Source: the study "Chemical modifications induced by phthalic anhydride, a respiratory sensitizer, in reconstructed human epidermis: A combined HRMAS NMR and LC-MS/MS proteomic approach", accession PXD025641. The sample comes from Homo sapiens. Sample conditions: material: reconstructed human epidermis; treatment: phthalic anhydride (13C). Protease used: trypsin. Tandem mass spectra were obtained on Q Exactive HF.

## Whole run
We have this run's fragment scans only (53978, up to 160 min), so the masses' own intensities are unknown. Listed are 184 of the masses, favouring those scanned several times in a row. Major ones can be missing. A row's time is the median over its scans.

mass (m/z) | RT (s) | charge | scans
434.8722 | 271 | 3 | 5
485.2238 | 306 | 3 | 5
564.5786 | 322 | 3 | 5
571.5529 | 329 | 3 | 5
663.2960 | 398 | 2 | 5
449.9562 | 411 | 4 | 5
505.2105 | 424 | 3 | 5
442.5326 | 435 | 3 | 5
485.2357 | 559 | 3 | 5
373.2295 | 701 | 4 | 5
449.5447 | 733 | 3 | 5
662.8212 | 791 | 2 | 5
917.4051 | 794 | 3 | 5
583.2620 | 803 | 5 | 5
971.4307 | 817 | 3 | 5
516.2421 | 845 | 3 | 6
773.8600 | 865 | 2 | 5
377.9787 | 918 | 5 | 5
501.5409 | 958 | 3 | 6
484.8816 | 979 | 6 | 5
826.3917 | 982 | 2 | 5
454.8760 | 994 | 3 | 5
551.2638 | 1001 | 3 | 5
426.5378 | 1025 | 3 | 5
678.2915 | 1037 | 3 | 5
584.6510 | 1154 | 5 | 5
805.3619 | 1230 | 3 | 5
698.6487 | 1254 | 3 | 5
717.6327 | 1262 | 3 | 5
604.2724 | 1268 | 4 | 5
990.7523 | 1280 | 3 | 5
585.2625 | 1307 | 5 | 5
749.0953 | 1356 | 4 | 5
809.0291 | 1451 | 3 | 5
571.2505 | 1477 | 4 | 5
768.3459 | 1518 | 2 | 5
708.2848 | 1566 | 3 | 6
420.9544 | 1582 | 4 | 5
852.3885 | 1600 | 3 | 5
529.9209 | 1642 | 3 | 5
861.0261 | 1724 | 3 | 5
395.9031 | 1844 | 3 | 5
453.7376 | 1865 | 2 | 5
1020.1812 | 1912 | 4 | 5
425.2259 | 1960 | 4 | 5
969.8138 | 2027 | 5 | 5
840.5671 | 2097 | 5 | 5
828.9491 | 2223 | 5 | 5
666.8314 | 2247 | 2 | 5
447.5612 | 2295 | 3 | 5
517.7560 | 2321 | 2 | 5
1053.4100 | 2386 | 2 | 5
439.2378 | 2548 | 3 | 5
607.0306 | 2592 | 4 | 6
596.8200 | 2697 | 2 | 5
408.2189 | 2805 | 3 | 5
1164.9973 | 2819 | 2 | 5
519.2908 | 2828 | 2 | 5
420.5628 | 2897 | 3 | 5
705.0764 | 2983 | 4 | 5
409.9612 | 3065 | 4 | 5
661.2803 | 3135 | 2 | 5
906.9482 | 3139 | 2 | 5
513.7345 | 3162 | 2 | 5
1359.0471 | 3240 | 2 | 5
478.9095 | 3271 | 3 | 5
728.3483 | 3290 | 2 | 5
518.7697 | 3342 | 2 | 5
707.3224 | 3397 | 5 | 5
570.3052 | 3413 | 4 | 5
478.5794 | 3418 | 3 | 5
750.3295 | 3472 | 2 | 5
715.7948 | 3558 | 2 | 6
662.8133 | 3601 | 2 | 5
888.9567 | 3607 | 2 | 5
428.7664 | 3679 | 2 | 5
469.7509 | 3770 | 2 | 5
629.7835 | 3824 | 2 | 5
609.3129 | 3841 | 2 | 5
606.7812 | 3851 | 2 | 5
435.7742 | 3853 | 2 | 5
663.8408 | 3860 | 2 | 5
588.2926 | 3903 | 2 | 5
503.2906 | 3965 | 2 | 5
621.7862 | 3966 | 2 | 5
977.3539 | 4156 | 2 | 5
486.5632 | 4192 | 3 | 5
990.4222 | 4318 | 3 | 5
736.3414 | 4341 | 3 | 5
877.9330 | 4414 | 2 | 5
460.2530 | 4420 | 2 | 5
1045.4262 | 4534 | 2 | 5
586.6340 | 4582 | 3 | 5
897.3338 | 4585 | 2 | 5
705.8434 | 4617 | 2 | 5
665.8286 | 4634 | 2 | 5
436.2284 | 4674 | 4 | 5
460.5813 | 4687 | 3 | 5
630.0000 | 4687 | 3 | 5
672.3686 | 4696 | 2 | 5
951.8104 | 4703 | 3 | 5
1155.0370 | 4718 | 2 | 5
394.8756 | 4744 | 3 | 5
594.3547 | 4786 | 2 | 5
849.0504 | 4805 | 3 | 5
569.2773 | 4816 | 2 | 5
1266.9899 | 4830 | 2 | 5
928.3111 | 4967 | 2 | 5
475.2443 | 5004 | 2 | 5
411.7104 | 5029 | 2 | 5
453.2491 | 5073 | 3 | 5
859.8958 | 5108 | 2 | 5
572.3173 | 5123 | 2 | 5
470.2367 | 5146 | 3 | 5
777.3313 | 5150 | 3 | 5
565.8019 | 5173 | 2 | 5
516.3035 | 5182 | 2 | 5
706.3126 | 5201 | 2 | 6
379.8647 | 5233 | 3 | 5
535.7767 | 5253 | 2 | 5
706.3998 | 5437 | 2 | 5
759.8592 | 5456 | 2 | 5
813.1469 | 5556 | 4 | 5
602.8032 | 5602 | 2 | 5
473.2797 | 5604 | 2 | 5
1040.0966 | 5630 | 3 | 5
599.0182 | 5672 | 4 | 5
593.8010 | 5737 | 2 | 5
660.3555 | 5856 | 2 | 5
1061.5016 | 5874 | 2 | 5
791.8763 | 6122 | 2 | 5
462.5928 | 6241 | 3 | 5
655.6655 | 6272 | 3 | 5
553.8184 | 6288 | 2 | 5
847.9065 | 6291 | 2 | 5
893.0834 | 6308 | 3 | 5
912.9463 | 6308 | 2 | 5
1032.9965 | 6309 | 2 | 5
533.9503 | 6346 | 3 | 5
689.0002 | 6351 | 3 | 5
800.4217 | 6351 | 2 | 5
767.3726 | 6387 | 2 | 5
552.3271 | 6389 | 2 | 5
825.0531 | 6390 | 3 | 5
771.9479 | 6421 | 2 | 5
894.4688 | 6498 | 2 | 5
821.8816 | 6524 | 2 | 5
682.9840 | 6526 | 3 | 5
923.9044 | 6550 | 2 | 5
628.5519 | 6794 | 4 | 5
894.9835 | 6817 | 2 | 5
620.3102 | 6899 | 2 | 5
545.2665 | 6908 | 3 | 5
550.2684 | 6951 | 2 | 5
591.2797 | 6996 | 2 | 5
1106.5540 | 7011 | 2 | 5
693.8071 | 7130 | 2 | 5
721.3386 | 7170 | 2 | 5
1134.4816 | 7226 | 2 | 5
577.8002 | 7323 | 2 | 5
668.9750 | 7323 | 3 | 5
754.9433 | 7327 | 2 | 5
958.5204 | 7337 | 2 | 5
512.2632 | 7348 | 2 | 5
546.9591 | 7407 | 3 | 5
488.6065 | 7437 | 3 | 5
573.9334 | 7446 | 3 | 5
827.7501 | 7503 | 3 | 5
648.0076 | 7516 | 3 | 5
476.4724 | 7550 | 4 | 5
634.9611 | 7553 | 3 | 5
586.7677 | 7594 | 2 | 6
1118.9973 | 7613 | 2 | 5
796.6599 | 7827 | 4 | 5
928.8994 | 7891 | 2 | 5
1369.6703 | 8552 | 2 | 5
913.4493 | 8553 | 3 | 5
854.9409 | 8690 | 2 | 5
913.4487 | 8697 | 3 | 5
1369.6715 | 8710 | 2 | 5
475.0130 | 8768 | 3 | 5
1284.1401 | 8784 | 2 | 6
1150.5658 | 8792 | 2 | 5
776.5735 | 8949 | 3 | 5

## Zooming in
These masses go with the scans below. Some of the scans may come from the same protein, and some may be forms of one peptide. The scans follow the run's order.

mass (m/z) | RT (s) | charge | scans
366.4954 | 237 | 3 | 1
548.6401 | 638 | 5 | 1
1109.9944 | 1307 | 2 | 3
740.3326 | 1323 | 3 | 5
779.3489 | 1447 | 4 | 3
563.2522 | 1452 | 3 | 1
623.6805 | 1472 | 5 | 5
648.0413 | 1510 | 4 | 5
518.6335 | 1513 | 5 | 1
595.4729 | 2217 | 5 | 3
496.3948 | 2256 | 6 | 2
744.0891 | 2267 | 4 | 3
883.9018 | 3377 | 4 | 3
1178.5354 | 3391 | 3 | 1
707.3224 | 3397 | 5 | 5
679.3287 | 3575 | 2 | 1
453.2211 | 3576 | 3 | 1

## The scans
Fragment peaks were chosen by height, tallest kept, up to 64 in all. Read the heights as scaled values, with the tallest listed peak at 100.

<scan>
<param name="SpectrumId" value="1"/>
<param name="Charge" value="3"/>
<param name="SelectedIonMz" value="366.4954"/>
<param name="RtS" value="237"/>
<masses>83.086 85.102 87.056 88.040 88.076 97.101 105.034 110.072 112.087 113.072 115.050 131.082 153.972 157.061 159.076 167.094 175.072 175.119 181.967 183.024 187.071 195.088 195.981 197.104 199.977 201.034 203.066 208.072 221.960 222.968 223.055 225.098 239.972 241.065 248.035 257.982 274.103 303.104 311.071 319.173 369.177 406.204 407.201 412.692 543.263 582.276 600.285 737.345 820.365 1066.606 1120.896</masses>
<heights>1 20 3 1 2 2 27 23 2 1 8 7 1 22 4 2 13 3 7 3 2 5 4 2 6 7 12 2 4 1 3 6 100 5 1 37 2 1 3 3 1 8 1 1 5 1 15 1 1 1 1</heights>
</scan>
Marked peaks:
y1 +R 175.119
y3 +GS 319.173
y4 +S 406.204
y5 +H 543.263
y6 +G 600.285
y7 +H 737.345
y7^2+ 369.177
y8^2+ +S 412.692
b2 +SD 203.066
b3 +A 274.103
y6-H2O 582.276
a2 175.072
D immonium 88.040
H immonium 110.072
R-NH3 immonium 112.087
Candidate: SDASHGHSGSR
Confidence: 99%
Source protein: Filaggrin (FLG, P20930)

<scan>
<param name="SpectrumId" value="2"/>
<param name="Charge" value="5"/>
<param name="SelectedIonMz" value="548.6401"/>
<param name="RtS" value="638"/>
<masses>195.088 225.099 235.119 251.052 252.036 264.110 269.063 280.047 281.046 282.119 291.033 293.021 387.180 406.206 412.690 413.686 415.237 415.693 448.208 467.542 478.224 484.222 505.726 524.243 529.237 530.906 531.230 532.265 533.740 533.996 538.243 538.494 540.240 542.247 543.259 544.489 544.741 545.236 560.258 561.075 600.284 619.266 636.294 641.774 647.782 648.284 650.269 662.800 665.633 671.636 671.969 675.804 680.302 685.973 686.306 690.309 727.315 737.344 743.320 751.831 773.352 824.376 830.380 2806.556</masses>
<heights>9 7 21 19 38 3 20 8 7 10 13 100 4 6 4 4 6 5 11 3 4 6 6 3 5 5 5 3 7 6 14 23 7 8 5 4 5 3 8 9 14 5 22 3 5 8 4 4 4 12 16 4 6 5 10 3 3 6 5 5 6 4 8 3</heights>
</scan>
Marked peaks:
y4 406.206
y5 +H 543.259
y6 +G 600.284
y7 +H 737.344
y8 +S 824.376
y8^2+ 412.690
y9^2+ +A 448.208
y10^2+ +D 505.726
b3 +SGH 282.119
b7 650.269
b15^2+ 743.320
y11-H2O^2+ 540.240
b3-H2O 264.110
b13-H2O^2+ 641.774
Candidate: SGHSGSHHSHTTSQGRSDASHGHSGSR isolated at M+1
Confidence: 50%
Next best: SGHSGSHHSHTTSQ[+0.9840]GRSDASHGHSGSR [40%]
Source protein: Filaggrin (FLG, P20930)

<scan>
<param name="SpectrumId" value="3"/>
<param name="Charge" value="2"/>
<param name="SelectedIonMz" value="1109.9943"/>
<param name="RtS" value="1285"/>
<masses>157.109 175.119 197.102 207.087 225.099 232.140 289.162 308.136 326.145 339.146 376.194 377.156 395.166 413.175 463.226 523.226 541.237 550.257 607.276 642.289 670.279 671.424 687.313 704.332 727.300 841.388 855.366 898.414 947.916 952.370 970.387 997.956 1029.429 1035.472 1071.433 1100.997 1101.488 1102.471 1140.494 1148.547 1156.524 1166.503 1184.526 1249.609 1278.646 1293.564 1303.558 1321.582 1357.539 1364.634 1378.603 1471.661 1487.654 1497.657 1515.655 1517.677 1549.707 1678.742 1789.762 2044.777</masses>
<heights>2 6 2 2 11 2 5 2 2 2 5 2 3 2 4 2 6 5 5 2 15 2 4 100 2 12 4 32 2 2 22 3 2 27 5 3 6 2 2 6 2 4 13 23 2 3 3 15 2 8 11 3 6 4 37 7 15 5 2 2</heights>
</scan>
Marked peaks:
y1 +R 175.119
y2 +G 232.140
y3 +G 289.162
y4 +S 376.194
y5 +S 463.226
y6 +S 550.257
y7 +G 607.276
y8 +P 704.332
y9 +H 841.388
y10 +G 898.414
y11 +H 1035.472
y12 +I 1148.547
y13 +T 1249.609
y14 +D 1364.634
y16 +GQ 1549.707
y17 +E 1678.742
y20^2+ +TSQ 997.956
b2 +HS 225.099
b3 +T 326.145
b4 +S 413.175
b5 +Q 541.237
b6 +E 670.279
b7 +G 727.300
b8 +Q 855.366
b9 +D 970.387
b10 +T 1071.433
b11 +I 1184.526
b12 +H 1321.582
b13 +G 1378.603
b14 +H 1515.655
y1-H2O 157.109
y8-NH3 687.313
y18-NH3 1789.762
b2-H2O 207.087
b3-H2O 308.136
b4-H2O 395.166
b5-H2O 523.226
b9-H2O 952.370
b11-H2O 1166.503
b12-H2O 1303.558
b14-H2O 1497.657
a2 197.102
a11 1156.524
a14 1487.654
precursor-H2O^2+ 1100.997
precursor-NH3^2+ 1101.488
Candidate: HSTSQEGQDTIHGHPGSSSGGR
Confidence: 99%
Source protein: Filaggrin (FLG, P20930)

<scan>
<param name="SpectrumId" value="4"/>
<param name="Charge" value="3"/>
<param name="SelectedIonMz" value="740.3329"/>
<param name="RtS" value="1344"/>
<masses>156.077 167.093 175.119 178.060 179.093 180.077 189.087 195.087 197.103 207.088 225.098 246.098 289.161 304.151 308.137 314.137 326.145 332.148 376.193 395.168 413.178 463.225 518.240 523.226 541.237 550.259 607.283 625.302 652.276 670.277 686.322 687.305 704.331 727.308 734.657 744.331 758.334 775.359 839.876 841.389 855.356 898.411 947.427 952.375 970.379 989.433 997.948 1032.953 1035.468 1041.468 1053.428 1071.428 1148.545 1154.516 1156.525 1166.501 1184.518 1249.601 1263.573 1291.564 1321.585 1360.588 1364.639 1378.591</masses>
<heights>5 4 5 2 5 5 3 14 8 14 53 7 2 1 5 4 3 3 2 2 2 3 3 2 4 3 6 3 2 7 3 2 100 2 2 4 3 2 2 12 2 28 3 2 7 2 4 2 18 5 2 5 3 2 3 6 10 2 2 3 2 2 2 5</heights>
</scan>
The same neutral mass as scan 3, in a different charge state. The peaks in common include scan 3's y8, y9, y10, y11, y12, y13, y14 and y20^2+.
Marked peaks:
y1 +R 175.119
y3 +GG 289.161
y4 +S 376.193
y5 +S 463.225
y6 +S 550.259
y7 +G 607.283
y8 +P 704.331
y9 +H 841.389
y10 +G 898.411
y11 +H 1035.468
y11^2+ 518.240
y12 +I 1148.545
y13 +T 1249.601
y13^2+ 625.302
y14 +D 1364.639
y16^2+ +GQ 775.359
y17^2+ +E 839.876
y19^2+ +SQ 947.427
y20^2+ +T 997.948
y21^2+ +S 1041.468
b2 +HS 225.098
b3 +T 326.145
b4 +S 413.178
b5 +Q 541.237
b6 +E 670.277
b7 +G 727.308
b8 +Q 855.356
b9 +D 970.379
b10 +T 1071.428
b11 +I 1184.518
b12 +H 1321.585
b13 +G 1378.591
b14^2+ +H 758.334
y8-H2O 686.322
y8-NH3 687.305
y20-NH3^2+ 989.433
y21-NH3^2+ 1032.953
b2-H2O 207.088
b3-H2O 308.137
b4-H2O 395.168
b5-H2O 523.226
b6-H2O 652.276
b9-H2O 952.375
b10-H2O 1053.428
b11-H2O 1166.501
b13-H2O 1360.588
a2 197.103
a11 1156.525
precursor-NH3^3+ 734.657
int(HG-CO) 167.093
int(ST) 189.087
int(HG) 195.087
int(HGH) 332.148
Candidate: HSTSQEGQDTIHGHPGSSSGGR
Confidence: 99%
Source protein: Filaggrin (FLG, P20930)

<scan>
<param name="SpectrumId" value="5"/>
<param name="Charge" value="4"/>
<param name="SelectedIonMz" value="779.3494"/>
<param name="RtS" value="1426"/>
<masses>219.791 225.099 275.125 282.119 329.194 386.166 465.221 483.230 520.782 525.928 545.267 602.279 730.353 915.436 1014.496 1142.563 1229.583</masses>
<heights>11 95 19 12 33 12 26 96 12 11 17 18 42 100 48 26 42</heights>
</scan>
Marked peaks:
y3 +GPR 329.194
y5 +SE 545.267
y7 +GQ 730.353
y9 +GQ 915.436
y10 +V 1014.496
y11 +Q 1142.563
y12 +S 1229.583
b2 +HS 225.099
b3 +G 282.119
int(HH) 275.125
Candidate: HSGSRHHEASSRADSSGHSQVGQGQSEGPR isolated at M+2
Confidence: 85%
Next best: HSGSRHHEASSRADSSGHSQ[+0.9840]VGQGQSEGPR isolated at M+1 [5%]
Source protein: Filaggrin (FLG, P20930)

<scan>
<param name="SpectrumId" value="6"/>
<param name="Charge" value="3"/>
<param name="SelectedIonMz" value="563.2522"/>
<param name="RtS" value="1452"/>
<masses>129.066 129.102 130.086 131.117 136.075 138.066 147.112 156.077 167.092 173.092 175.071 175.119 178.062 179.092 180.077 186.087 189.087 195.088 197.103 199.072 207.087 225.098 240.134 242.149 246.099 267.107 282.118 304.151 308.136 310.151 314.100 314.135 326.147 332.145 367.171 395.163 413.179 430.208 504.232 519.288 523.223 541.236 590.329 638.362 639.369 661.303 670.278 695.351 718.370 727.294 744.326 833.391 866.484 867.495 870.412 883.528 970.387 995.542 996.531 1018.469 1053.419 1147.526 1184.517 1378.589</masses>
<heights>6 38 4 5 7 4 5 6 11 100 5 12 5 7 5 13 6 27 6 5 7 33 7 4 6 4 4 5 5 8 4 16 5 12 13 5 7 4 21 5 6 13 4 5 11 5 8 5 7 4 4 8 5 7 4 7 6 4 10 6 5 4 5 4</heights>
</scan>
Compared with scan 3, this peptide measures about 531.24 Da lighter. Recurring here: that scan's b3, b4, b5, b6, b7, b9, b11 and b13. Shifted by that mass: scan 3's y8 to 173.092 (y2 here), y9 to 310.151 (y3 here), y10 to 367.171 (y4 here), y11 to 504.232 (y5 here), y13 to 718.370 (y7 here).
Marked peaks:
y2 +PG 173.092
y3 +H 310.151
y4 +G 367.171
y5 +H 504.232
y7 +TI 718.370
y8 +D 833.391
y10 +GQ 1018.469
y11 +E 1147.526
b2 +HS 225.098
b3 +T 326.147
b4 +S 413.179
b5 +Q 541.236
b6 +E 670.278
b7 +G 727.294
b9 +QD 970.387
b11 +TI 1184.517
b13 +HG 1378.589
b2-H2O 207.087
b3-H2O 308.136
b4-H2O 395.163
b5-H2O 523.223
b10-H2O 1053.419
a2 197.103
int(HG-CO) 167.092
int(GQ) 186.087
int(ST) 189.087
int(HG) 195.088
int(HGH) 332.145
Candidate: HSTSQEGQDTIHGHPG
Confidence: 99%
Source protein: Filaggrin (FLG, P20930)

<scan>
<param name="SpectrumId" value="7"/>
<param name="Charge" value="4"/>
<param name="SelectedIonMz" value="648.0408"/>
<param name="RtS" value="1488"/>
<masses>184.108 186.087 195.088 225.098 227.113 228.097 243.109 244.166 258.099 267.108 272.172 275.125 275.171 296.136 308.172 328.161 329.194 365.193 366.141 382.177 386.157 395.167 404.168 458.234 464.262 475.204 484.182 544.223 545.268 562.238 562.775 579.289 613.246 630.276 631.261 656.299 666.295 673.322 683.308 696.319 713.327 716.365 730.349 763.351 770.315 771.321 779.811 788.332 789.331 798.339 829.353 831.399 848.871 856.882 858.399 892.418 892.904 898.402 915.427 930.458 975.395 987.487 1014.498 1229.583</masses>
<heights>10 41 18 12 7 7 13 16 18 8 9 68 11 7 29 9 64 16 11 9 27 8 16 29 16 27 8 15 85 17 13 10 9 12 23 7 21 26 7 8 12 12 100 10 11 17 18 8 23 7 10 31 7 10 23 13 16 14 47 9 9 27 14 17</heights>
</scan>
Marked peaks:
y2 +PR 272.172
y3 +G 329.194
y4 +E 458.234
y5 +S 545.268
y6 +Q 673.322
y7 +G 730.349
y9 +GQ 915.427
y10 +V 1014.498
b2 +HH 275.125
b3 +E 404.168
b4 +A 475.204
b5 +S 562.238
b15^2+ 788.332
y6-NH3 656.299
y6-H2O^2+ 328.161
y7-NH3 713.327
y9-NH3 898.402
y17-NH3^2+ 848.871
b3-H2O 386.157
b5-H2O 544.223
b6-H2O 631.261
b15-NH3^2+ 779.811
b16-NH3^2+ 829.353
int(GQ) 186.087
int(GH) 195.088
int(HS) 225.098
int(GQG) 243.109
int(HE) 267.108
Candidate: HHEASSRADSSGHSQ[+0.9840]VGQGQSEGPR
Confidence: 65%
Next best: HHEASSRADSSGHSQVGQGQSEGPR isolated at M+1 [25%]
Source protein: Filaggrin (FLG, P20930)

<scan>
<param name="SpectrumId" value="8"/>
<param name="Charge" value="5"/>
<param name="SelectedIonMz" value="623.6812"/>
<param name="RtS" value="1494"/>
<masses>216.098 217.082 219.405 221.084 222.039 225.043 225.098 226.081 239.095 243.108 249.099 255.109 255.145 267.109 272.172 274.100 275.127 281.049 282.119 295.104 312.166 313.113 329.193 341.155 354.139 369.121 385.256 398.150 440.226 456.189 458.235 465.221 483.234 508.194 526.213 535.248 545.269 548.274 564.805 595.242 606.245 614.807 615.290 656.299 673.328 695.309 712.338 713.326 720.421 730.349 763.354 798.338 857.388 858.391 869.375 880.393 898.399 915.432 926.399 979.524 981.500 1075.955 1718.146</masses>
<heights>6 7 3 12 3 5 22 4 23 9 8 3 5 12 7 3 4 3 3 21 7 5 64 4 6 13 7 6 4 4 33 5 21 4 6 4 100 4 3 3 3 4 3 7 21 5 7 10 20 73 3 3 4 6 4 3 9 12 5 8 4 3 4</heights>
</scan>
Marked peaks:
y2 +PR 272.172
y3 +G 329.193
y4 +E 458.235
y5 +S 545.269
y6 +Q 673.328
y7 +G 730.349
y9 +GQ 915.432
y12^2+ +SQV 615.290
y14^2+ +GH 712.338
b2 +HS 225.098
b3 +G 282.119
y2-NH3 255.145
y3-NH3 312.166
y4-H2O 440.226
y6-NH3 656.299
y7-NH3 713.326
y9-NH3 898.399
int(SQ) 216.098
int(SE) 217.082
int(GQG) 243.108
int(HE-H2O) 249.099
int(HE) 267.109
int(HH) 275.127
Candidate: HSGSRHHEASSRADSSGHSQVGQGQSEGPR isolated at M+2
Confidence: 50%
Next best: HSGSRHHEASSRADSSGHSQ[+0.9840]VGQGQSEGPR isolated at M+1 [35%]
Source protein: Filaggrin (FLG, P20930)

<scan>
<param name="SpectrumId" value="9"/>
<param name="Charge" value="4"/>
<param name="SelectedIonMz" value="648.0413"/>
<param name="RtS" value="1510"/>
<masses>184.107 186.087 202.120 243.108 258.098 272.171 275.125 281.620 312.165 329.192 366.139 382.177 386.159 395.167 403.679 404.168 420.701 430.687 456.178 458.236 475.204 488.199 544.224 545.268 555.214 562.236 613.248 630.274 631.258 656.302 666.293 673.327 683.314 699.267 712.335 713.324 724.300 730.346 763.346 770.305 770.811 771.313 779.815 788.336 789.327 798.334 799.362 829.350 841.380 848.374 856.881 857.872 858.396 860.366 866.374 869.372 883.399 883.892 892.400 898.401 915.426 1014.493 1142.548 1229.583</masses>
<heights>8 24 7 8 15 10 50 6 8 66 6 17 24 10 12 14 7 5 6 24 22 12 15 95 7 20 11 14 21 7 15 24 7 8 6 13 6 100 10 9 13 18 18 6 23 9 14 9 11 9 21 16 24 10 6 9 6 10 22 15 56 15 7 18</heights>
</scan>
Marked peaks:
y2 +PR 272.171
y3 +G 329.192
y4 +E 458.236
y5 +S 545.268
y6 +Q 673.327
y7 +G 730.346
y9 +GQ 915.426
y10 +V 1014.493
y11 +Q 1142.548
y12 +S 1229.583
y14^2+ +GH 712.335
y16^2+ +SS 799.362
y17^2+ +D 856.881
y18^2+ +A 892.400
b2 +HH 275.125
b3 +E 404.168
b4 +A 475.204
b5 +S 562.236
b5^2+ 281.620
b7^2+ +SR[+0.9840] 403.679
b14^2+ 724.300
b15^2+ +Q 788.336
b17^2+ +VG 866.374
y3-NH3 312.165
y6-NH3 656.302
y7-NH3 713.324
y8-NH3 841.380
y8-H2O^2+ 420.701
y9-NH3 898.401
y17-NH3^2+ 848.374
y18-H2O^2+ 883.399
y18-NH3^2+ 883.892
b3-H2O 386.159
b5-H2O 544.224
b6-H2O 631.258
b7-NH3 789.327
b7-NH3^2+ 395.167
b8-NH3 860.366
b8-NH3^2+ 430.687
b9-NH3^2+ 488.199
b15-NH3^2+ 779.815
b16-NH3^2+ 829.350
int(GQ) 186.087
int(GQG) 243.108
Candidate: HHEASSR[+0.9840]ADSSGHSQVGQGQSEGPR
Confidence: 90%
Source protein: Filaggrin (FLG, P20930)

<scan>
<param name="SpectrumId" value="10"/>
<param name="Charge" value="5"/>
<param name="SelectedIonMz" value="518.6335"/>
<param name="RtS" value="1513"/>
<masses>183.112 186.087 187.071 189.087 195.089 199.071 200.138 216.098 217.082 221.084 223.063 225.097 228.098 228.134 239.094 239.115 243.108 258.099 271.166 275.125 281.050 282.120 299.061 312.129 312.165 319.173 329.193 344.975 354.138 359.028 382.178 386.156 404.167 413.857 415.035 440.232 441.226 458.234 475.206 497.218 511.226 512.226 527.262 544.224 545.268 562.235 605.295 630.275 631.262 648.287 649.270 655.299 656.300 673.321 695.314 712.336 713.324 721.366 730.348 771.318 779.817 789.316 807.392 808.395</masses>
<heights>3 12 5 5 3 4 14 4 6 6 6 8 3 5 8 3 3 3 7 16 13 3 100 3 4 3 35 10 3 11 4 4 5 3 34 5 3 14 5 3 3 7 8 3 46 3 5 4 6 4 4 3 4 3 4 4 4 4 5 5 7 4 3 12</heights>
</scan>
Marked peaks:
y3 +GPR 329.193
y4 +E 458.234
y5 +S 545.268
y6 +Q 673.321
y7 +G 730.348
b2 +HH 275.125
b3 +E 404.167
b4 +A 475.206
b5 +S 562.235
b6 +S 649.270
y3-NH3 312.165
y5-H2O 527.262
y6-NH3 656.300
y7-H2O 712.336
y7-NH3 713.324
b3-H2O 386.156
b5-H2O 544.224
b6-H2O 631.262
b15-NH3^2+ 779.817
int(GQG) 243.108
int(SGH) 282.120
int(HSQ[+0.9840]) 354.138
Candidate: HHEASSRADSSGHSQ[+0.9840]VGQGQSEGPR
Confidence: 45%
Next best: HHEASSRADSSGHSQVGQ[+0.9840]GQSEGPR [25%]; HHEASSRADSSGHSQVGQGQSEGPR isolated at M+1 [15%]
Source protein: Filaggrin (FLG, P20930)

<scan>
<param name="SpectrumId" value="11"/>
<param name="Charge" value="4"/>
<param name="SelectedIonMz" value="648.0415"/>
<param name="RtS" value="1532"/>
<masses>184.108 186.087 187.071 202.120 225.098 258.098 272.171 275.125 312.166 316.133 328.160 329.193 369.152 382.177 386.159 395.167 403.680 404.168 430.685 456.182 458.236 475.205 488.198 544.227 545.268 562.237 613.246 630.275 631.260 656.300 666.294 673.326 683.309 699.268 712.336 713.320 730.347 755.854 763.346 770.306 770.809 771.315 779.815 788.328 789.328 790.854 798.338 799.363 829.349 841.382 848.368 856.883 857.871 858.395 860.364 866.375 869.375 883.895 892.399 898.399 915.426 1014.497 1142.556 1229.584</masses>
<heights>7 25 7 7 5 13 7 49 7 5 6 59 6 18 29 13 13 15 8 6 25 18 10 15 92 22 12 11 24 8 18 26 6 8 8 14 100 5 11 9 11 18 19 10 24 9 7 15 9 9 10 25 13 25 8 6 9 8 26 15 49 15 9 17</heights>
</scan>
Same precursor as scan 9 and at about the same time. Shared peaks include scan 9's y9, y10, y11, y12, y14^2+, y16^2+, y17^2+ and y18^2+.
Marked peaks:
y2 +PR 272.171
y3 +G 329.193
y4 +E 458.236
y5 +S 545.268
y6 +Q 673.326
y7 +G 730.347
y9 +GQ 915.426
y10 +V 1014.497
y11 +Q 1142.556
y12 +S 1229.584
y14^2+ +GH 712.336
y15^2+ +S 755.854
y16^2+ +S 799.363
y17^2+ +D 856.883
y18^2+ +A 892.399
b2 +HH 275.125
b3 +E 404.168
b4 +A 475.205
b5 +S 562.237
b7^2+ +SR[+0.9840] 403.680
b15^2+ 788.328
b17^2+ +VG 866.375
y3-NH3 312.166
y6-NH3 656.300
y6-H2O^2+ 328.160
y7-NH3 713.320
y8-NH3 841.382
y9-NH3 898.399
y16-NH3^2+ 790.854
y17-NH3^2+ 848.368
y18-NH3^2+ 883.895
b3-H2O 386.159
b5-H2O 544.227
b6-H2O 631.260
b6-H2O^2+ 316.133
b7-NH3 789.328
b7-NH3^2+ 395.167
b8-NH3 860.364
b8-NH3^2+ 430.685
b9-NH3^2+ 488.198
b15-NH3^2+ 779.815
b16-NH3^2+ 829.349
int(GQ) 186.087
int(AD) 187.071
int(HS) 225.098
int(SSGH) 369.152
Candidate: HHEASSR[+0.9840]ADSSGHSQVGQGQSEGPR
Confidence: 90%
Source protein: Filaggrin (FLG, P20930)

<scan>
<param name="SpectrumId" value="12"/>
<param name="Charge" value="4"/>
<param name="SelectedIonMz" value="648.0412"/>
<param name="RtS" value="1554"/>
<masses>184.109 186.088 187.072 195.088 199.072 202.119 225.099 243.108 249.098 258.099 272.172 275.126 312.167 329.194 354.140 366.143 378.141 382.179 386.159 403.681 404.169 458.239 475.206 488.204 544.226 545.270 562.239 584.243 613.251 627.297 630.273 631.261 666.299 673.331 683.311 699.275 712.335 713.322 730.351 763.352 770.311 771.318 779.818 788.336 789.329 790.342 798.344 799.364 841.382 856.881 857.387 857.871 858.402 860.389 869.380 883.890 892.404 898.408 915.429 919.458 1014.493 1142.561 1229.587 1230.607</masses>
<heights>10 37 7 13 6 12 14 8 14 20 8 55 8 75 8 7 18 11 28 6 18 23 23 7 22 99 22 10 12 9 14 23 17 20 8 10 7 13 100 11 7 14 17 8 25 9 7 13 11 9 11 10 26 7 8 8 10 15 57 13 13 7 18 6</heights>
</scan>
Same precursor as scan 9. The peaks in common include that scan's y9, y10, y11, y12, y14^2+, y16^2+, y17^2+ and y18^2+.
Marked peaks:
y2 +PR 272.172
y3 +G 329.194
y4 +E 458.239
y5 +S 545.270
y6 +Q 673.331
y7 +G 730.351
y8 +Q 858.402
y9 +G 915.429
y10 +V 1014.493
y11 +Q 1142.561
y12 +S 1229.587
y14^2+ +GH 712.335
y16^2+ +SS 799.364
y17^2+ +D 856.881
y18^2+ +A 892.404
b2 +HH 275.126
b3 +E 404.169
b4 +A 475.206
b5 +S 562.239
b7^2+ +SR[+0.9840] 403.681
b15^2+ 788.336
y3-NH3 312.167
y7-NH3 713.322
y8-NH3 841.382
y9-NH3 898.408
y18-NH3^2+ 883.890
b3-H2O 386.159
b5-H2O 544.226
b6-H2O 631.261
b7-NH3 789.329
b9-NH3^2+ 488.204
b15-NH3^2+ 779.818
b17-NH3^2+ 857.871
int(GQ) 186.088
int(AD) 187.072
int(GH) 195.088
int(HS) 225.099
int(GQG) 243.108
y17^2+ 13C 857.387
Candidate: HHEASSR[+0.9840]ADSSGHSQVGQGQSEGPR
Confidence: 99%
Source protein: Filaggrin (FLG, P20930)

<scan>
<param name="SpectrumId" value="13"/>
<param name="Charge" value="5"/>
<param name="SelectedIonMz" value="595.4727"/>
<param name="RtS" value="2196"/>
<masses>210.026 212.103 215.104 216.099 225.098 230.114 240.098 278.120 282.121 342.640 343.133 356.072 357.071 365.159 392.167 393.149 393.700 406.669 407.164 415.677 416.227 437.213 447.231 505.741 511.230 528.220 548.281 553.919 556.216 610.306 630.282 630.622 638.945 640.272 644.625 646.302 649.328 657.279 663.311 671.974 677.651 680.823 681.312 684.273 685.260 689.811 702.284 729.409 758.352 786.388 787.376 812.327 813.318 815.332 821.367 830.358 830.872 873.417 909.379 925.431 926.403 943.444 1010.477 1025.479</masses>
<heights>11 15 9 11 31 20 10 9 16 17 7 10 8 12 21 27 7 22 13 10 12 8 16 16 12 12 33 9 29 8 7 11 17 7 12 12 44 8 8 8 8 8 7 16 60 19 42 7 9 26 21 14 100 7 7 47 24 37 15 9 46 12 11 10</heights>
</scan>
Marked peaks:
y4 447.231
y5 +T 548.281
y6 +T 649.328
y7 +H 786.388
y7^2+ 393.700
y8 +S 873.417
y8^2+ 437.213
y9 +H 1010.477
y9^2+ 505.741
y12^2+ +GSH 646.302
y13^2+ +S 689.811
y14^2+ +H 758.352
y16^3+ +SG 553.919
b6 702.284
b7 +Q 830.358
b7^2+ 415.677
b8 +L 943.444
y13-NH3^2+ 681.312
y16-H2O^2+ 821.367
b4-H2O 392.167
b4-NH3 393.149
b5-NH3 556.216
b5-H2O^2+ 278.120
b6-H2O 684.273
b6-NH3 685.260
b6-H2O^2+ 342.640
b6-NH3^2+ 343.133
b7-H2O 812.327
b7-NH3 813.318
b7-H2O^2+ 406.669
b7-NH3^2+ 407.164
b8-H2O 925.431
b8-NH3 926.403
b9-NH3 1025.479
int(VD) 215.104
int(SQ) 216.099
int(SH) 225.098
int(GSH) 282.121
Candidate: QGSHYEQLVDRSGHSGSHHSHTTSQGR isolated at M+1
Confidence: 95%
Source protein: Filaggrin (FLG, P20930)

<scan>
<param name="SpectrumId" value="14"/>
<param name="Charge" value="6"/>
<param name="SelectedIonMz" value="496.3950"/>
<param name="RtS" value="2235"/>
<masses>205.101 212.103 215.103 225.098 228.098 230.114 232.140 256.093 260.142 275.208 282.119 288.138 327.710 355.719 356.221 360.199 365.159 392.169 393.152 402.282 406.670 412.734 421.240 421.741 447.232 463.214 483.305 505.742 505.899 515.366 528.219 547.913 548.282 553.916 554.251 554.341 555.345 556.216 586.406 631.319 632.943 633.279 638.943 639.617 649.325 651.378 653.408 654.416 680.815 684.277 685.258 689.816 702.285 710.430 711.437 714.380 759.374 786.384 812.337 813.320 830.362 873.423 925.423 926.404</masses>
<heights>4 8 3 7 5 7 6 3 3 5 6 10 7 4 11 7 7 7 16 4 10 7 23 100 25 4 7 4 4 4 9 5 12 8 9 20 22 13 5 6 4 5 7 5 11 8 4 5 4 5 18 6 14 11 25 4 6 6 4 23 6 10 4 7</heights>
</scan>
Marked peaks:
y2 +GR 232.140
y3 +Q 360.199
y4 +S 447.232
y5 +T 548.282
y6 +T 649.325
y7 +H 786.384
y8 +S 873.423
y9^2+ +H 505.742
y13^2+ 689.816
y14^3+ +H 505.899
y16^2+ +SG 830.362
y16^3+ 553.916
b6 702.285
y6-H2O 631.319
y13-H2O^2+ 680.815
b3-NH3 256.093
b4-H2O 392.169
b4-NH3 393.152
b5-NH3 556.216
b6-H2O 684.277
b6-NH3 685.258
b7-H2O 812.337
b7-NH3 813.320
b7-H2O^2+ 406.670
b8-H2O 925.423
b8-NH3 926.404
b8-H2O^2+ 463.214
int(GSH) 282.119
y16^3+ 13C 554.251
Candidate: QGSHYEQLVDRSGHSGSHHSHTTSQGR isolated at M+1
Confidence: 85%
Next best: anything else [15%]
Source protein: Filaggrin (FLG, P20930)

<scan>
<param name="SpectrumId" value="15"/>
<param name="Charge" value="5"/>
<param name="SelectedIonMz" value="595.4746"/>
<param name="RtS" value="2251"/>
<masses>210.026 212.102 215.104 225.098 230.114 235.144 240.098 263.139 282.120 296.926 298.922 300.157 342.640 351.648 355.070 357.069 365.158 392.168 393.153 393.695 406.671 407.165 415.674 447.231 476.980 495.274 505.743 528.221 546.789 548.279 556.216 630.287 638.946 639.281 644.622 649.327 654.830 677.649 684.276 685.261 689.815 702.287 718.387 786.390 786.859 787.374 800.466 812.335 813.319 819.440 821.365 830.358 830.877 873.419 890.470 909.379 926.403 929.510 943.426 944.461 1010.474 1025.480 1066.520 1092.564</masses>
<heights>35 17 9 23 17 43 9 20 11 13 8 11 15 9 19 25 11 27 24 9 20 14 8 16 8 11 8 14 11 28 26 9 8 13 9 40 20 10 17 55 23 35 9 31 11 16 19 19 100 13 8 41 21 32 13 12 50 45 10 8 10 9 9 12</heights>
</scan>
Marked peaks:
y4 447.231
y5 +T 548.279
y6 +T 649.327
y7 +H 786.390
y7^2+ 393.695
y8 +S 873.419
y9 +H 1010.474
y9^2+ 505.743
y13^2+ 689.815
y15^2+ +GH 786.859
b6 702.287
b6^2+ 351.648
b7 +Q 830.358
b7^2+ 415.674
b8 +L 943.426
y16-H2O^2+ 821.365
b4-H2O 392.168
b4-NH3 393.153
b5-NH3 556.216
b6-H2O 684.276
b6-NH3 685.261
b6-H2O^2+ 342.640
b7-H2O 812.335
b7-NH3 813.319
b7-H2O^2+ 406.671
b7-NH3^2+ 407.165
b8-NH3 926.403
b9-NH3 1025.480
int(VD) 215.104
int(SH) 225.098
int(GSH) 282.120
Candidate: QGSHYEQLVDRSGHSGSHHSHTTSQGR isolated at M+1
Confidence: 90%
Source protein: Filaggrin (FLG, P20930)

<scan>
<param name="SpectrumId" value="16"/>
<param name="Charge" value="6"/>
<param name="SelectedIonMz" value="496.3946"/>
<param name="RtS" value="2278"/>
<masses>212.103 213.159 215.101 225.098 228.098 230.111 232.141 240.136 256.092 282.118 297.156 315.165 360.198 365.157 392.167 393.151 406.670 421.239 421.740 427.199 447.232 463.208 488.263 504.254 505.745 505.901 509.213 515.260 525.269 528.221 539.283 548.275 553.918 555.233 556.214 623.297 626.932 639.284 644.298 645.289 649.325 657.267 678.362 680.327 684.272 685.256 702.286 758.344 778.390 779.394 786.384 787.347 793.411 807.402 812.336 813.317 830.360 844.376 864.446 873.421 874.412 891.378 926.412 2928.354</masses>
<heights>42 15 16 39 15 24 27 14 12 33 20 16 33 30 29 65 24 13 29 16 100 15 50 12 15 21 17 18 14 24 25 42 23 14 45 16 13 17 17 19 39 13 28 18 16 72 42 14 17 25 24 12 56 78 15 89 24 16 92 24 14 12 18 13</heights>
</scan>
Marked peaks:
y2 +GR 232.141
y3 +Q 360.198
y4 +S 447.232
y5 +T 548.275
y6 +T 649.325
y7 +H 786.384
y8 +S 873.421
y9^2+ +H 505.745
y14^2+ 758.344
y14^3+ 505.901
y16^2+ +SG 830.360
y16^3+ 553.918
y18^3+ +DR 644.298
b6 702.286
b3-NH3 256.092
b4-H2O 392.167
b4-NH3 393.151
b5-H2O 555.233
b5-NH3 556.214
b6-H2O 684.272
b6-NH3 685.256
b7-H2O 812.336
b7-NH3 813.317
b7-H2O^2+ 406.670
b8-NH3 926.412
b8-H2O^2+ 463.208
int(LV) 213.159
int(SH) 225.098
int(GSH) 282.118
Candidate: QGSHYEQLVDRSGHSGSHHSHTTSQGR isolated at M+1
Confidence: 75%
Next best: QGSHYEQ[+0.9840]LVDRSGHSGSHHSHTTSQGR [10%]
Source protein: Filaggrin (FLG, P20930)

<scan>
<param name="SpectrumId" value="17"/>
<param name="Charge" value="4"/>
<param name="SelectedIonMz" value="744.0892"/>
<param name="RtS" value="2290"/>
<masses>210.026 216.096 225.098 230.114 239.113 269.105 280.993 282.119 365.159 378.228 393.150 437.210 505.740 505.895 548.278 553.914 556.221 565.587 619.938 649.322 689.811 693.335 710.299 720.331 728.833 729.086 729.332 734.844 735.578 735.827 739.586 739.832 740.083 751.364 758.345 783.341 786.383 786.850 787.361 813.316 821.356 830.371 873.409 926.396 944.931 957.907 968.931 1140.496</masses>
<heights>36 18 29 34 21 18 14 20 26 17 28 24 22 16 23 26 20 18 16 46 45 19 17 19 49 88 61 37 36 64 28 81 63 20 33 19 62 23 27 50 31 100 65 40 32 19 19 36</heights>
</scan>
Marked peaks:
y5 548.278
y6 +T 649.322
y7 +H 786.383
y8 +S 873.409
y8^2+ 437.210
y9^2+ +H 505.740
y13^2+ 689.811
y14^2+ +H 758.345
y14^3+ 505.895
y15^2+ +G 786.850
y16^2+ +S 830.371
y16^3+ 553.914
y16-H2O^2+ 821.356
b4-H2O 393.150
b7-H2O 813.316
b8-H2O 926.396
b10-H2O 1140.496
precursor-H2O^4+ 739.586
precursor-NH3^4+ 739.832
int(SQ) 216.096
int(SH) 225.098
int(HT) 239.113
int(GSH) 282.119
precursor-NH3^4+ 13C 740.083
Candidate: Q[+0.9840]GSHYEQLVDRSGHSGSHHSHTTSQGR
Confidence: 60%
Next best: QGSHYEQ[+0.9840]LVDRSGHSGSHHSHTTSQGR [15%]; QGSHYEQLVDRSGHSGSHHSHTTSQGR isolated at M+1 [15%]
Source protein: Filaggrin (FLG, P20930)

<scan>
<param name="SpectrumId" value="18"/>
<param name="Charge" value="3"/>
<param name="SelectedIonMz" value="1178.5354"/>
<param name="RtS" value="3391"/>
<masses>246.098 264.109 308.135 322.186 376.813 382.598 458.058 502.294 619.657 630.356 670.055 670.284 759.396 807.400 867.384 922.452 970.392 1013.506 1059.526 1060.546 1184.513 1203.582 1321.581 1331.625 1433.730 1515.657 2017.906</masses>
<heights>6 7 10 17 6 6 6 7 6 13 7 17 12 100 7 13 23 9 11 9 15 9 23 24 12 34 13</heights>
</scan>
Marked peaks:
y4 502.294
y5 +Q 630.356
y6 +E 759.396
y7 +Y 922.452
y8 +H 1059.526
y10 +GS 1203.582
y11 +Q 1331.625
b6 670.284
b9 +GQD 970.392
b11 +TI 1184.513
b12 +H 1321.581
b14 +GH 1515.657
b3-H2O 308.135
Candidate: HSTSQEGQDTIHGHPGSSSGGRQGSHYEQLVDR isolated at M+2
Confidence: 65%
Next best: HSTSQEGQDTIHGHPGSSSGGRQ[+0.9840]GSHYEQLVDR isolated at M+1 [25%]
Source protein: Filaggrin (FLG, P20930)

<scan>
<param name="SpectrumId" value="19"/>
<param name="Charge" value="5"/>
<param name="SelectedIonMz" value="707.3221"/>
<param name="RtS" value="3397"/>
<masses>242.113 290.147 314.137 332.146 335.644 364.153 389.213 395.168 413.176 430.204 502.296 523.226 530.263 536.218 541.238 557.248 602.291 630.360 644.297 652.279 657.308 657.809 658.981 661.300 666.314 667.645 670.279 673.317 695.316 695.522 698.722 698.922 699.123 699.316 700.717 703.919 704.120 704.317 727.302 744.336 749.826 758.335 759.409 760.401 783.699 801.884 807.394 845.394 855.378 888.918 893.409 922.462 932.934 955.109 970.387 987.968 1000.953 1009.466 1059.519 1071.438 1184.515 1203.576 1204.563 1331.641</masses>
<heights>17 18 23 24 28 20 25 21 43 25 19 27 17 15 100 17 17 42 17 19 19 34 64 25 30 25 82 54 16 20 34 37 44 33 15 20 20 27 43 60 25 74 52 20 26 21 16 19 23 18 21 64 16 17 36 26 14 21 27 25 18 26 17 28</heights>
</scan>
Compared with scan 4, the neutral mass is about 1313.60 Da heavier. Recurring here: scan 4's b4, b5, b6, b7, b9, b10, b11 and b14^2+.
Marked peaks:
y2 +DR 290.147
y3 +V 389.213
y4 +L 502.296
y5 +Q 630.360
y6 +E 759.409
y7 +Y 922.462
y8 +H 1059.519
y8^2+ 530.263
y10 +GS 1203.576
y10^2+ 602.291
y11 +Q 1331.641
y11^2+ 666.314
y14^2+ +GGR[+0.9840] 801.884
y15^2+ +S 845.394
y16^2+ +S 888.918
y19^2+ +PGS 1009.466
y19^3+ 673.317
y22^3+ +HGH 783.699
y25^3+ +DTI 893.409
y27^3+ +GQ 955.109
b4 413.176
b5 +Q 541.238
b6 +E 670.279
b6^2+ 335.644
b7 +G 727.302
b7^2+ 364.153
b9 +QD 970.387
b10 +T 1071.438
b10^2+ 536.218
b11 +I 1184.515
b12^2+ +H 661.300
b14^2+ +GH 758.335
b16^3+ +PG 557.248
y11-H2O^2+ 657.308
y11-NH3^2+ 657.809
y19-NH3^2+ 1000.953
b4-H2O 395.168
b5-H2O 523.226
b6-H2O 652.279
b14-NH3^2+ 749.826
precursor-NH3^5+ 703.919
int(PGS) 242.113
int(HGH) 332.146
int(R[+0.9840]QGS) 430.204
precursor-NH3^5+ 13C 704.120
precursor-NH3^5+ 13C2 704.317
Candidate: HSTSQEGQDTIHGHPGSSSGGR[+0.9840]QGSHYEQLVDR
Confidence: 90%
Source protein: Filaggrin (FLG, P20930)

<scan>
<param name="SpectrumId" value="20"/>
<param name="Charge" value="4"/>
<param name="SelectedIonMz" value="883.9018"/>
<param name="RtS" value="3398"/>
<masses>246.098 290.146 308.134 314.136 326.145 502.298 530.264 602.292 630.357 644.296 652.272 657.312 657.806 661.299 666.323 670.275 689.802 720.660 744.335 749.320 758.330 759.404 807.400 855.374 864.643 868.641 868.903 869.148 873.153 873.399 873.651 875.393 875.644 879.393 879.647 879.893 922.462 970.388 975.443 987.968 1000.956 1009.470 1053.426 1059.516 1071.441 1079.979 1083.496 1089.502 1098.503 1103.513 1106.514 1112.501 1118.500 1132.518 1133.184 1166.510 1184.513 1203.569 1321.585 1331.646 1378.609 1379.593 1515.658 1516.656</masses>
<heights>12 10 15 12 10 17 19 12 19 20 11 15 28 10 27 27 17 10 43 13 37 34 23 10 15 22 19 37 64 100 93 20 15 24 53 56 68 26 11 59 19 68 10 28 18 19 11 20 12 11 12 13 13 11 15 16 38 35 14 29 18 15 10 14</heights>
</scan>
Same neutral mass as scan 19, in a different charge state and at about the same time. The peaks in common include that scan's y7, y8, y8^2+, y10, y10^2+, y11, y11^2+ and y19^2+.
Marked peaks:
y2 +DR 290.146
y4 +LV 502.298
y5 +Q 630.357
y6 +E 759.404
y7 +Y 922.462
y8 +H 1059.516
y8^2+ 530.264
y10 +GS 1203.569
y10^2+ 602.292
y11 +Q 1331.646
y11^2+ 666.323
y19^2+ 1009.470
y21^2+ +GH 1106.514
y31^3+ 1103.513
y32^3+ +S 1132.518
b3 +HST 326.145
b6 +SQE 670.275
b8 +GQ 855.374
b9 +D 970.388
b10 +T 1071.441
b11 +I 1184.513
b12 +H 1321.585
b12^2+ 661.299
b13 +G 1378.609
b13^2+ 689.802
b14 +H 1515.658
b14^2+ 758.330
y11-H2O^2+ 657.312
y11-NH3^2+ 657.806
y19-NH3^2+ 1000.956
b3-H2O 308.134
b6-H2O 652.272
b10-H2O 1053.426
b11-H2O 1166.510
b14-H2O^2+ 749.320
precursor-H2O^4+ 879.393
precursor-NH3^4+ 879.647
precursor-NH3^4+ 13C 879.893
b14 13C 1516.656
Candidate: HSTSQEGQDTIHGHPGSSSGGR[+0.9840]QGSHYEQLVDR
Confidence: 90%
Source protein: Filaggrin (FLG, P20930)

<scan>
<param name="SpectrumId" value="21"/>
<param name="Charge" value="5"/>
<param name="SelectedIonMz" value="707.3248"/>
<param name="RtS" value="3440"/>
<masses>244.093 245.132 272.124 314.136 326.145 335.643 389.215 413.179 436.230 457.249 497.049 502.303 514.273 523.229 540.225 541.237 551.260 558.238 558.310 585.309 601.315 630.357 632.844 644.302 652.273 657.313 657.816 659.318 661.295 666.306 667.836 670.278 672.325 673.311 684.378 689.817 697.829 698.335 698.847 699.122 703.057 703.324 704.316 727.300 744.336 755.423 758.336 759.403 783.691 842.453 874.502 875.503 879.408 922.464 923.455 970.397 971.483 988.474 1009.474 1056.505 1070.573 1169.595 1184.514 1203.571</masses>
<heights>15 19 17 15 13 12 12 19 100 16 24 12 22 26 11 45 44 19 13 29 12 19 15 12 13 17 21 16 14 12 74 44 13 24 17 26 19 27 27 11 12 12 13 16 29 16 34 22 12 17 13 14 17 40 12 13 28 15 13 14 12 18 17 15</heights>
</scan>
Marked peaks:
y3 +VDR 389.215
y4 +L 502.303
y5 +Q 630.357
y6 +E 759.403
y7 +Y 922.464
y10 +GSH 1203.571
b3 +HST 326.145
b4 +S 413.179
b5 +Q 541.237
b6 +E 670.278
b6^2+ 335.643
b7 +G 727.300
b9 +QD 970.397
b11 +TI 1184.514
b12^2+ +H 661.295
b13^2+ +G 689.817
b14^2+ +H 758.336
y11-H2O^2+ 657.313
y11-NH3^2+ 657.816
y16-H2O^2+ 879.408
b5-H2O 523.229
b6-H2O 652.273
Candidate: HSTSQEGQDTIHGHPGSSSGGRQGSHYEQLVDR isolated at M+1
Confidence: 65%
Next best: HSTSQEGQDTIHGHPGSSSGGRQ[+0.9840]GSHYEQLVDR [35%]
Source protein: Filaggrin (FLG, P20930)

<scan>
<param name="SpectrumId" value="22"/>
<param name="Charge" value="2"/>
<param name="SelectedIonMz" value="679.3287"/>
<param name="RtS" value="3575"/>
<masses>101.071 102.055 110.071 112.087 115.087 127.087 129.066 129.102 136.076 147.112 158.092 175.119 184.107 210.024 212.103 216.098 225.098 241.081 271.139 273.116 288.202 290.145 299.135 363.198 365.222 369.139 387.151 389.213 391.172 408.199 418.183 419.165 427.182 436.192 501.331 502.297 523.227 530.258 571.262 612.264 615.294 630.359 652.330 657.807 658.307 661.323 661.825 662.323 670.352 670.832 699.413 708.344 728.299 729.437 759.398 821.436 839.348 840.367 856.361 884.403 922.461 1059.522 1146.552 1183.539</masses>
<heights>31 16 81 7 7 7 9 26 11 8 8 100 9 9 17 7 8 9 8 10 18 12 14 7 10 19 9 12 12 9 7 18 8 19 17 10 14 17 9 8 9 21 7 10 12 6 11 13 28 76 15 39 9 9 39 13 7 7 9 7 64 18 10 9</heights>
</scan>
Compared with scan 19, the neutral mass is about 2174.93 Da lighter. Shared peaks include scan 19's y2, y3, y4, y5, y6, y7, y8 and y8^2+.
Marked peaks:
y1 +R 175.119
y2 +D 290.145
y3 +V 389.213
y4 +L 502.297
y5 +Q 630.359
y6 +E 759.398
y7 +Y 922.461
y8 +H 1059.522
y8^2+ 530.258
y9 +S 1146.552
b2 +[+26.0157]-QG 212.103
b3 +S 299.135
b4 +H 436.192
b6 +YE 728.299
b7 +Q 856.361
b10 +LVD 1183.539
y1-NH3 158.092
y2-NH3 273.116
b4-H2O 418.183
b4-NH3 419.165
a1 127.087
a2 184.107
a3 271.139
a4 408.199
int(SH) 225.098
Q immonium 101.071
E immonium 102.055
H immonium 110.071
R-NH3 immonium 112.087
Y immonium 136.076
Candidate: [+26.0157]-QGSHYEQLVDR
Confidence: 75%
Next best: anything else [25%]
Source protein: Filaggrin (FLG, P20930), if the peptide is right

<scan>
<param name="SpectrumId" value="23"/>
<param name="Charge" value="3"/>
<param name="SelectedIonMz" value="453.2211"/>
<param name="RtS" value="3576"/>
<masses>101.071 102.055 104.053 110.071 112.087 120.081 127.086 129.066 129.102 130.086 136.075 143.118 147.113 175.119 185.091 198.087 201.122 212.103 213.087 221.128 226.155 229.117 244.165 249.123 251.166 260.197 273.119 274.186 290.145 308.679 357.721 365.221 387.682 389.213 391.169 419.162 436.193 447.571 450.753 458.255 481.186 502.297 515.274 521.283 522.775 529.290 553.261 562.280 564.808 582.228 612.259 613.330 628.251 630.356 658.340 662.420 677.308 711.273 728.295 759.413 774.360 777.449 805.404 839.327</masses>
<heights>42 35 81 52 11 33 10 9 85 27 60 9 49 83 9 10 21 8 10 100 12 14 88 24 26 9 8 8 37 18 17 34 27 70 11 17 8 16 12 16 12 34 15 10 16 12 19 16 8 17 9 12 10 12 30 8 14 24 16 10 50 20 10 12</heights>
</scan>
Relative to scan 19, this peptide measures about 2174.93 Da lighter. The peaks in common include that scan's y2, y3, y4 and y5.
Marked peaks:
y1 +R 175.119
y2 +D 290.145
y3 +V 389.213
y4 +L 502.297
y5 +Q 630.356
b2 +[+26.0157]-QG 212.103
b4 +SH 436.193
b6 +YE 728.295
y2-NH3 273.119
y5-NH3 613.330
b4-NH3 419.162
b5-NH3 582.228
b6-NH3 711.273
b7-NH3 839.327
a1 127.086
Q immonium 101.071
E immonium 102.055
H immonium 110.071
R-NH3 immonium 112.087
Y immonium 136.075
Candidate: [+26.0157]-QGSHYEQLVDR
Confidence: 60%
Next best: anything else [40%]
Source protein: Filaggrin (FLG, P20930), if the peptide is right

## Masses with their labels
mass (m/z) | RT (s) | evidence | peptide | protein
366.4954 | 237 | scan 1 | SDASHGHSGSR | FLG
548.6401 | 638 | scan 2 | SGHSGSHHSHTTSQGRSDASHGHSGSR isolated at M+1 (uncertain) | FLG
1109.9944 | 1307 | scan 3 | HSTSQEGQDTIHGHPGSSSGGR | FLG
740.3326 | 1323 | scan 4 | HSTSQEGQDTIHGHPGSSSGGR | FLG
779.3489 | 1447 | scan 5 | HSGSRHHEASSRADSSGHSQVGQGQSEGPR isolated at M+2 | FLG
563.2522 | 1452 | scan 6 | HSTSQEGQDTIHGHPG | FLG
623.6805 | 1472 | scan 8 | HSGSRHHEASSRADSSGHSQVGQGQSEGPR isolated at M+2 (uncertain) | FLG
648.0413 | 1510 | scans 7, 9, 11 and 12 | HHEASSR[+0.9840]ADSSGHSQVGQGQSEGPR | FLG
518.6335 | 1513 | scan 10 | HHEASSRADSSGHSQ[+0.9840]VGQGQSEGPR (uncertain) | FLG
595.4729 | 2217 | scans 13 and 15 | QGSHYEQLVDRSGHSGSHHSHTTSQGR isolated at M+1 | FLG
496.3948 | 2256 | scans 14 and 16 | QGSHYEQLVDRSGHSGSHHSHTTSQGR isolated at M+1 | FLG
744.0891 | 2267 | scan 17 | Q[+0.9840]GSHYEQLVDRSGHSGSHHSHTTSQGR (uncertain) | FLG
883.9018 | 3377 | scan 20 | HSTSQEGQDTIHGHPGSSSGGR[+0.9840]QGSHYEQLVDR | FLG
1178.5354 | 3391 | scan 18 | HSTSQEGQDTIHGHPGSSSGGRQGSHYEQLVDR isolated at M+2 (uncertain) | FLG
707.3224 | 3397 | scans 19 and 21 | HSTSQEGQDTIHGHPGSSSGGR[+0.9840]QGSHYEQLVDR | FLG
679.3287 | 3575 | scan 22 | [+26.0157]-QGSHYEQLVDR (uncertain) | FLG, if the peptide is right
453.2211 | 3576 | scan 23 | [+26.0157]-QGSHYEQLVDR (uncertain) | FLG, if the peptide is right

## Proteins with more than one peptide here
- Scans 1, 2, 3, 4, 5, 6, 7, 8, 9, 10, 11, 12, 13, 14, 15, 16, 17, 18, 19, 20 and 21: 8 peptides of Filaggrin (FLG, P20930). These scans cover residues 2452-2511 and 2529-2558 of its 4061 residues. Scans 22 and 23 may belong here too.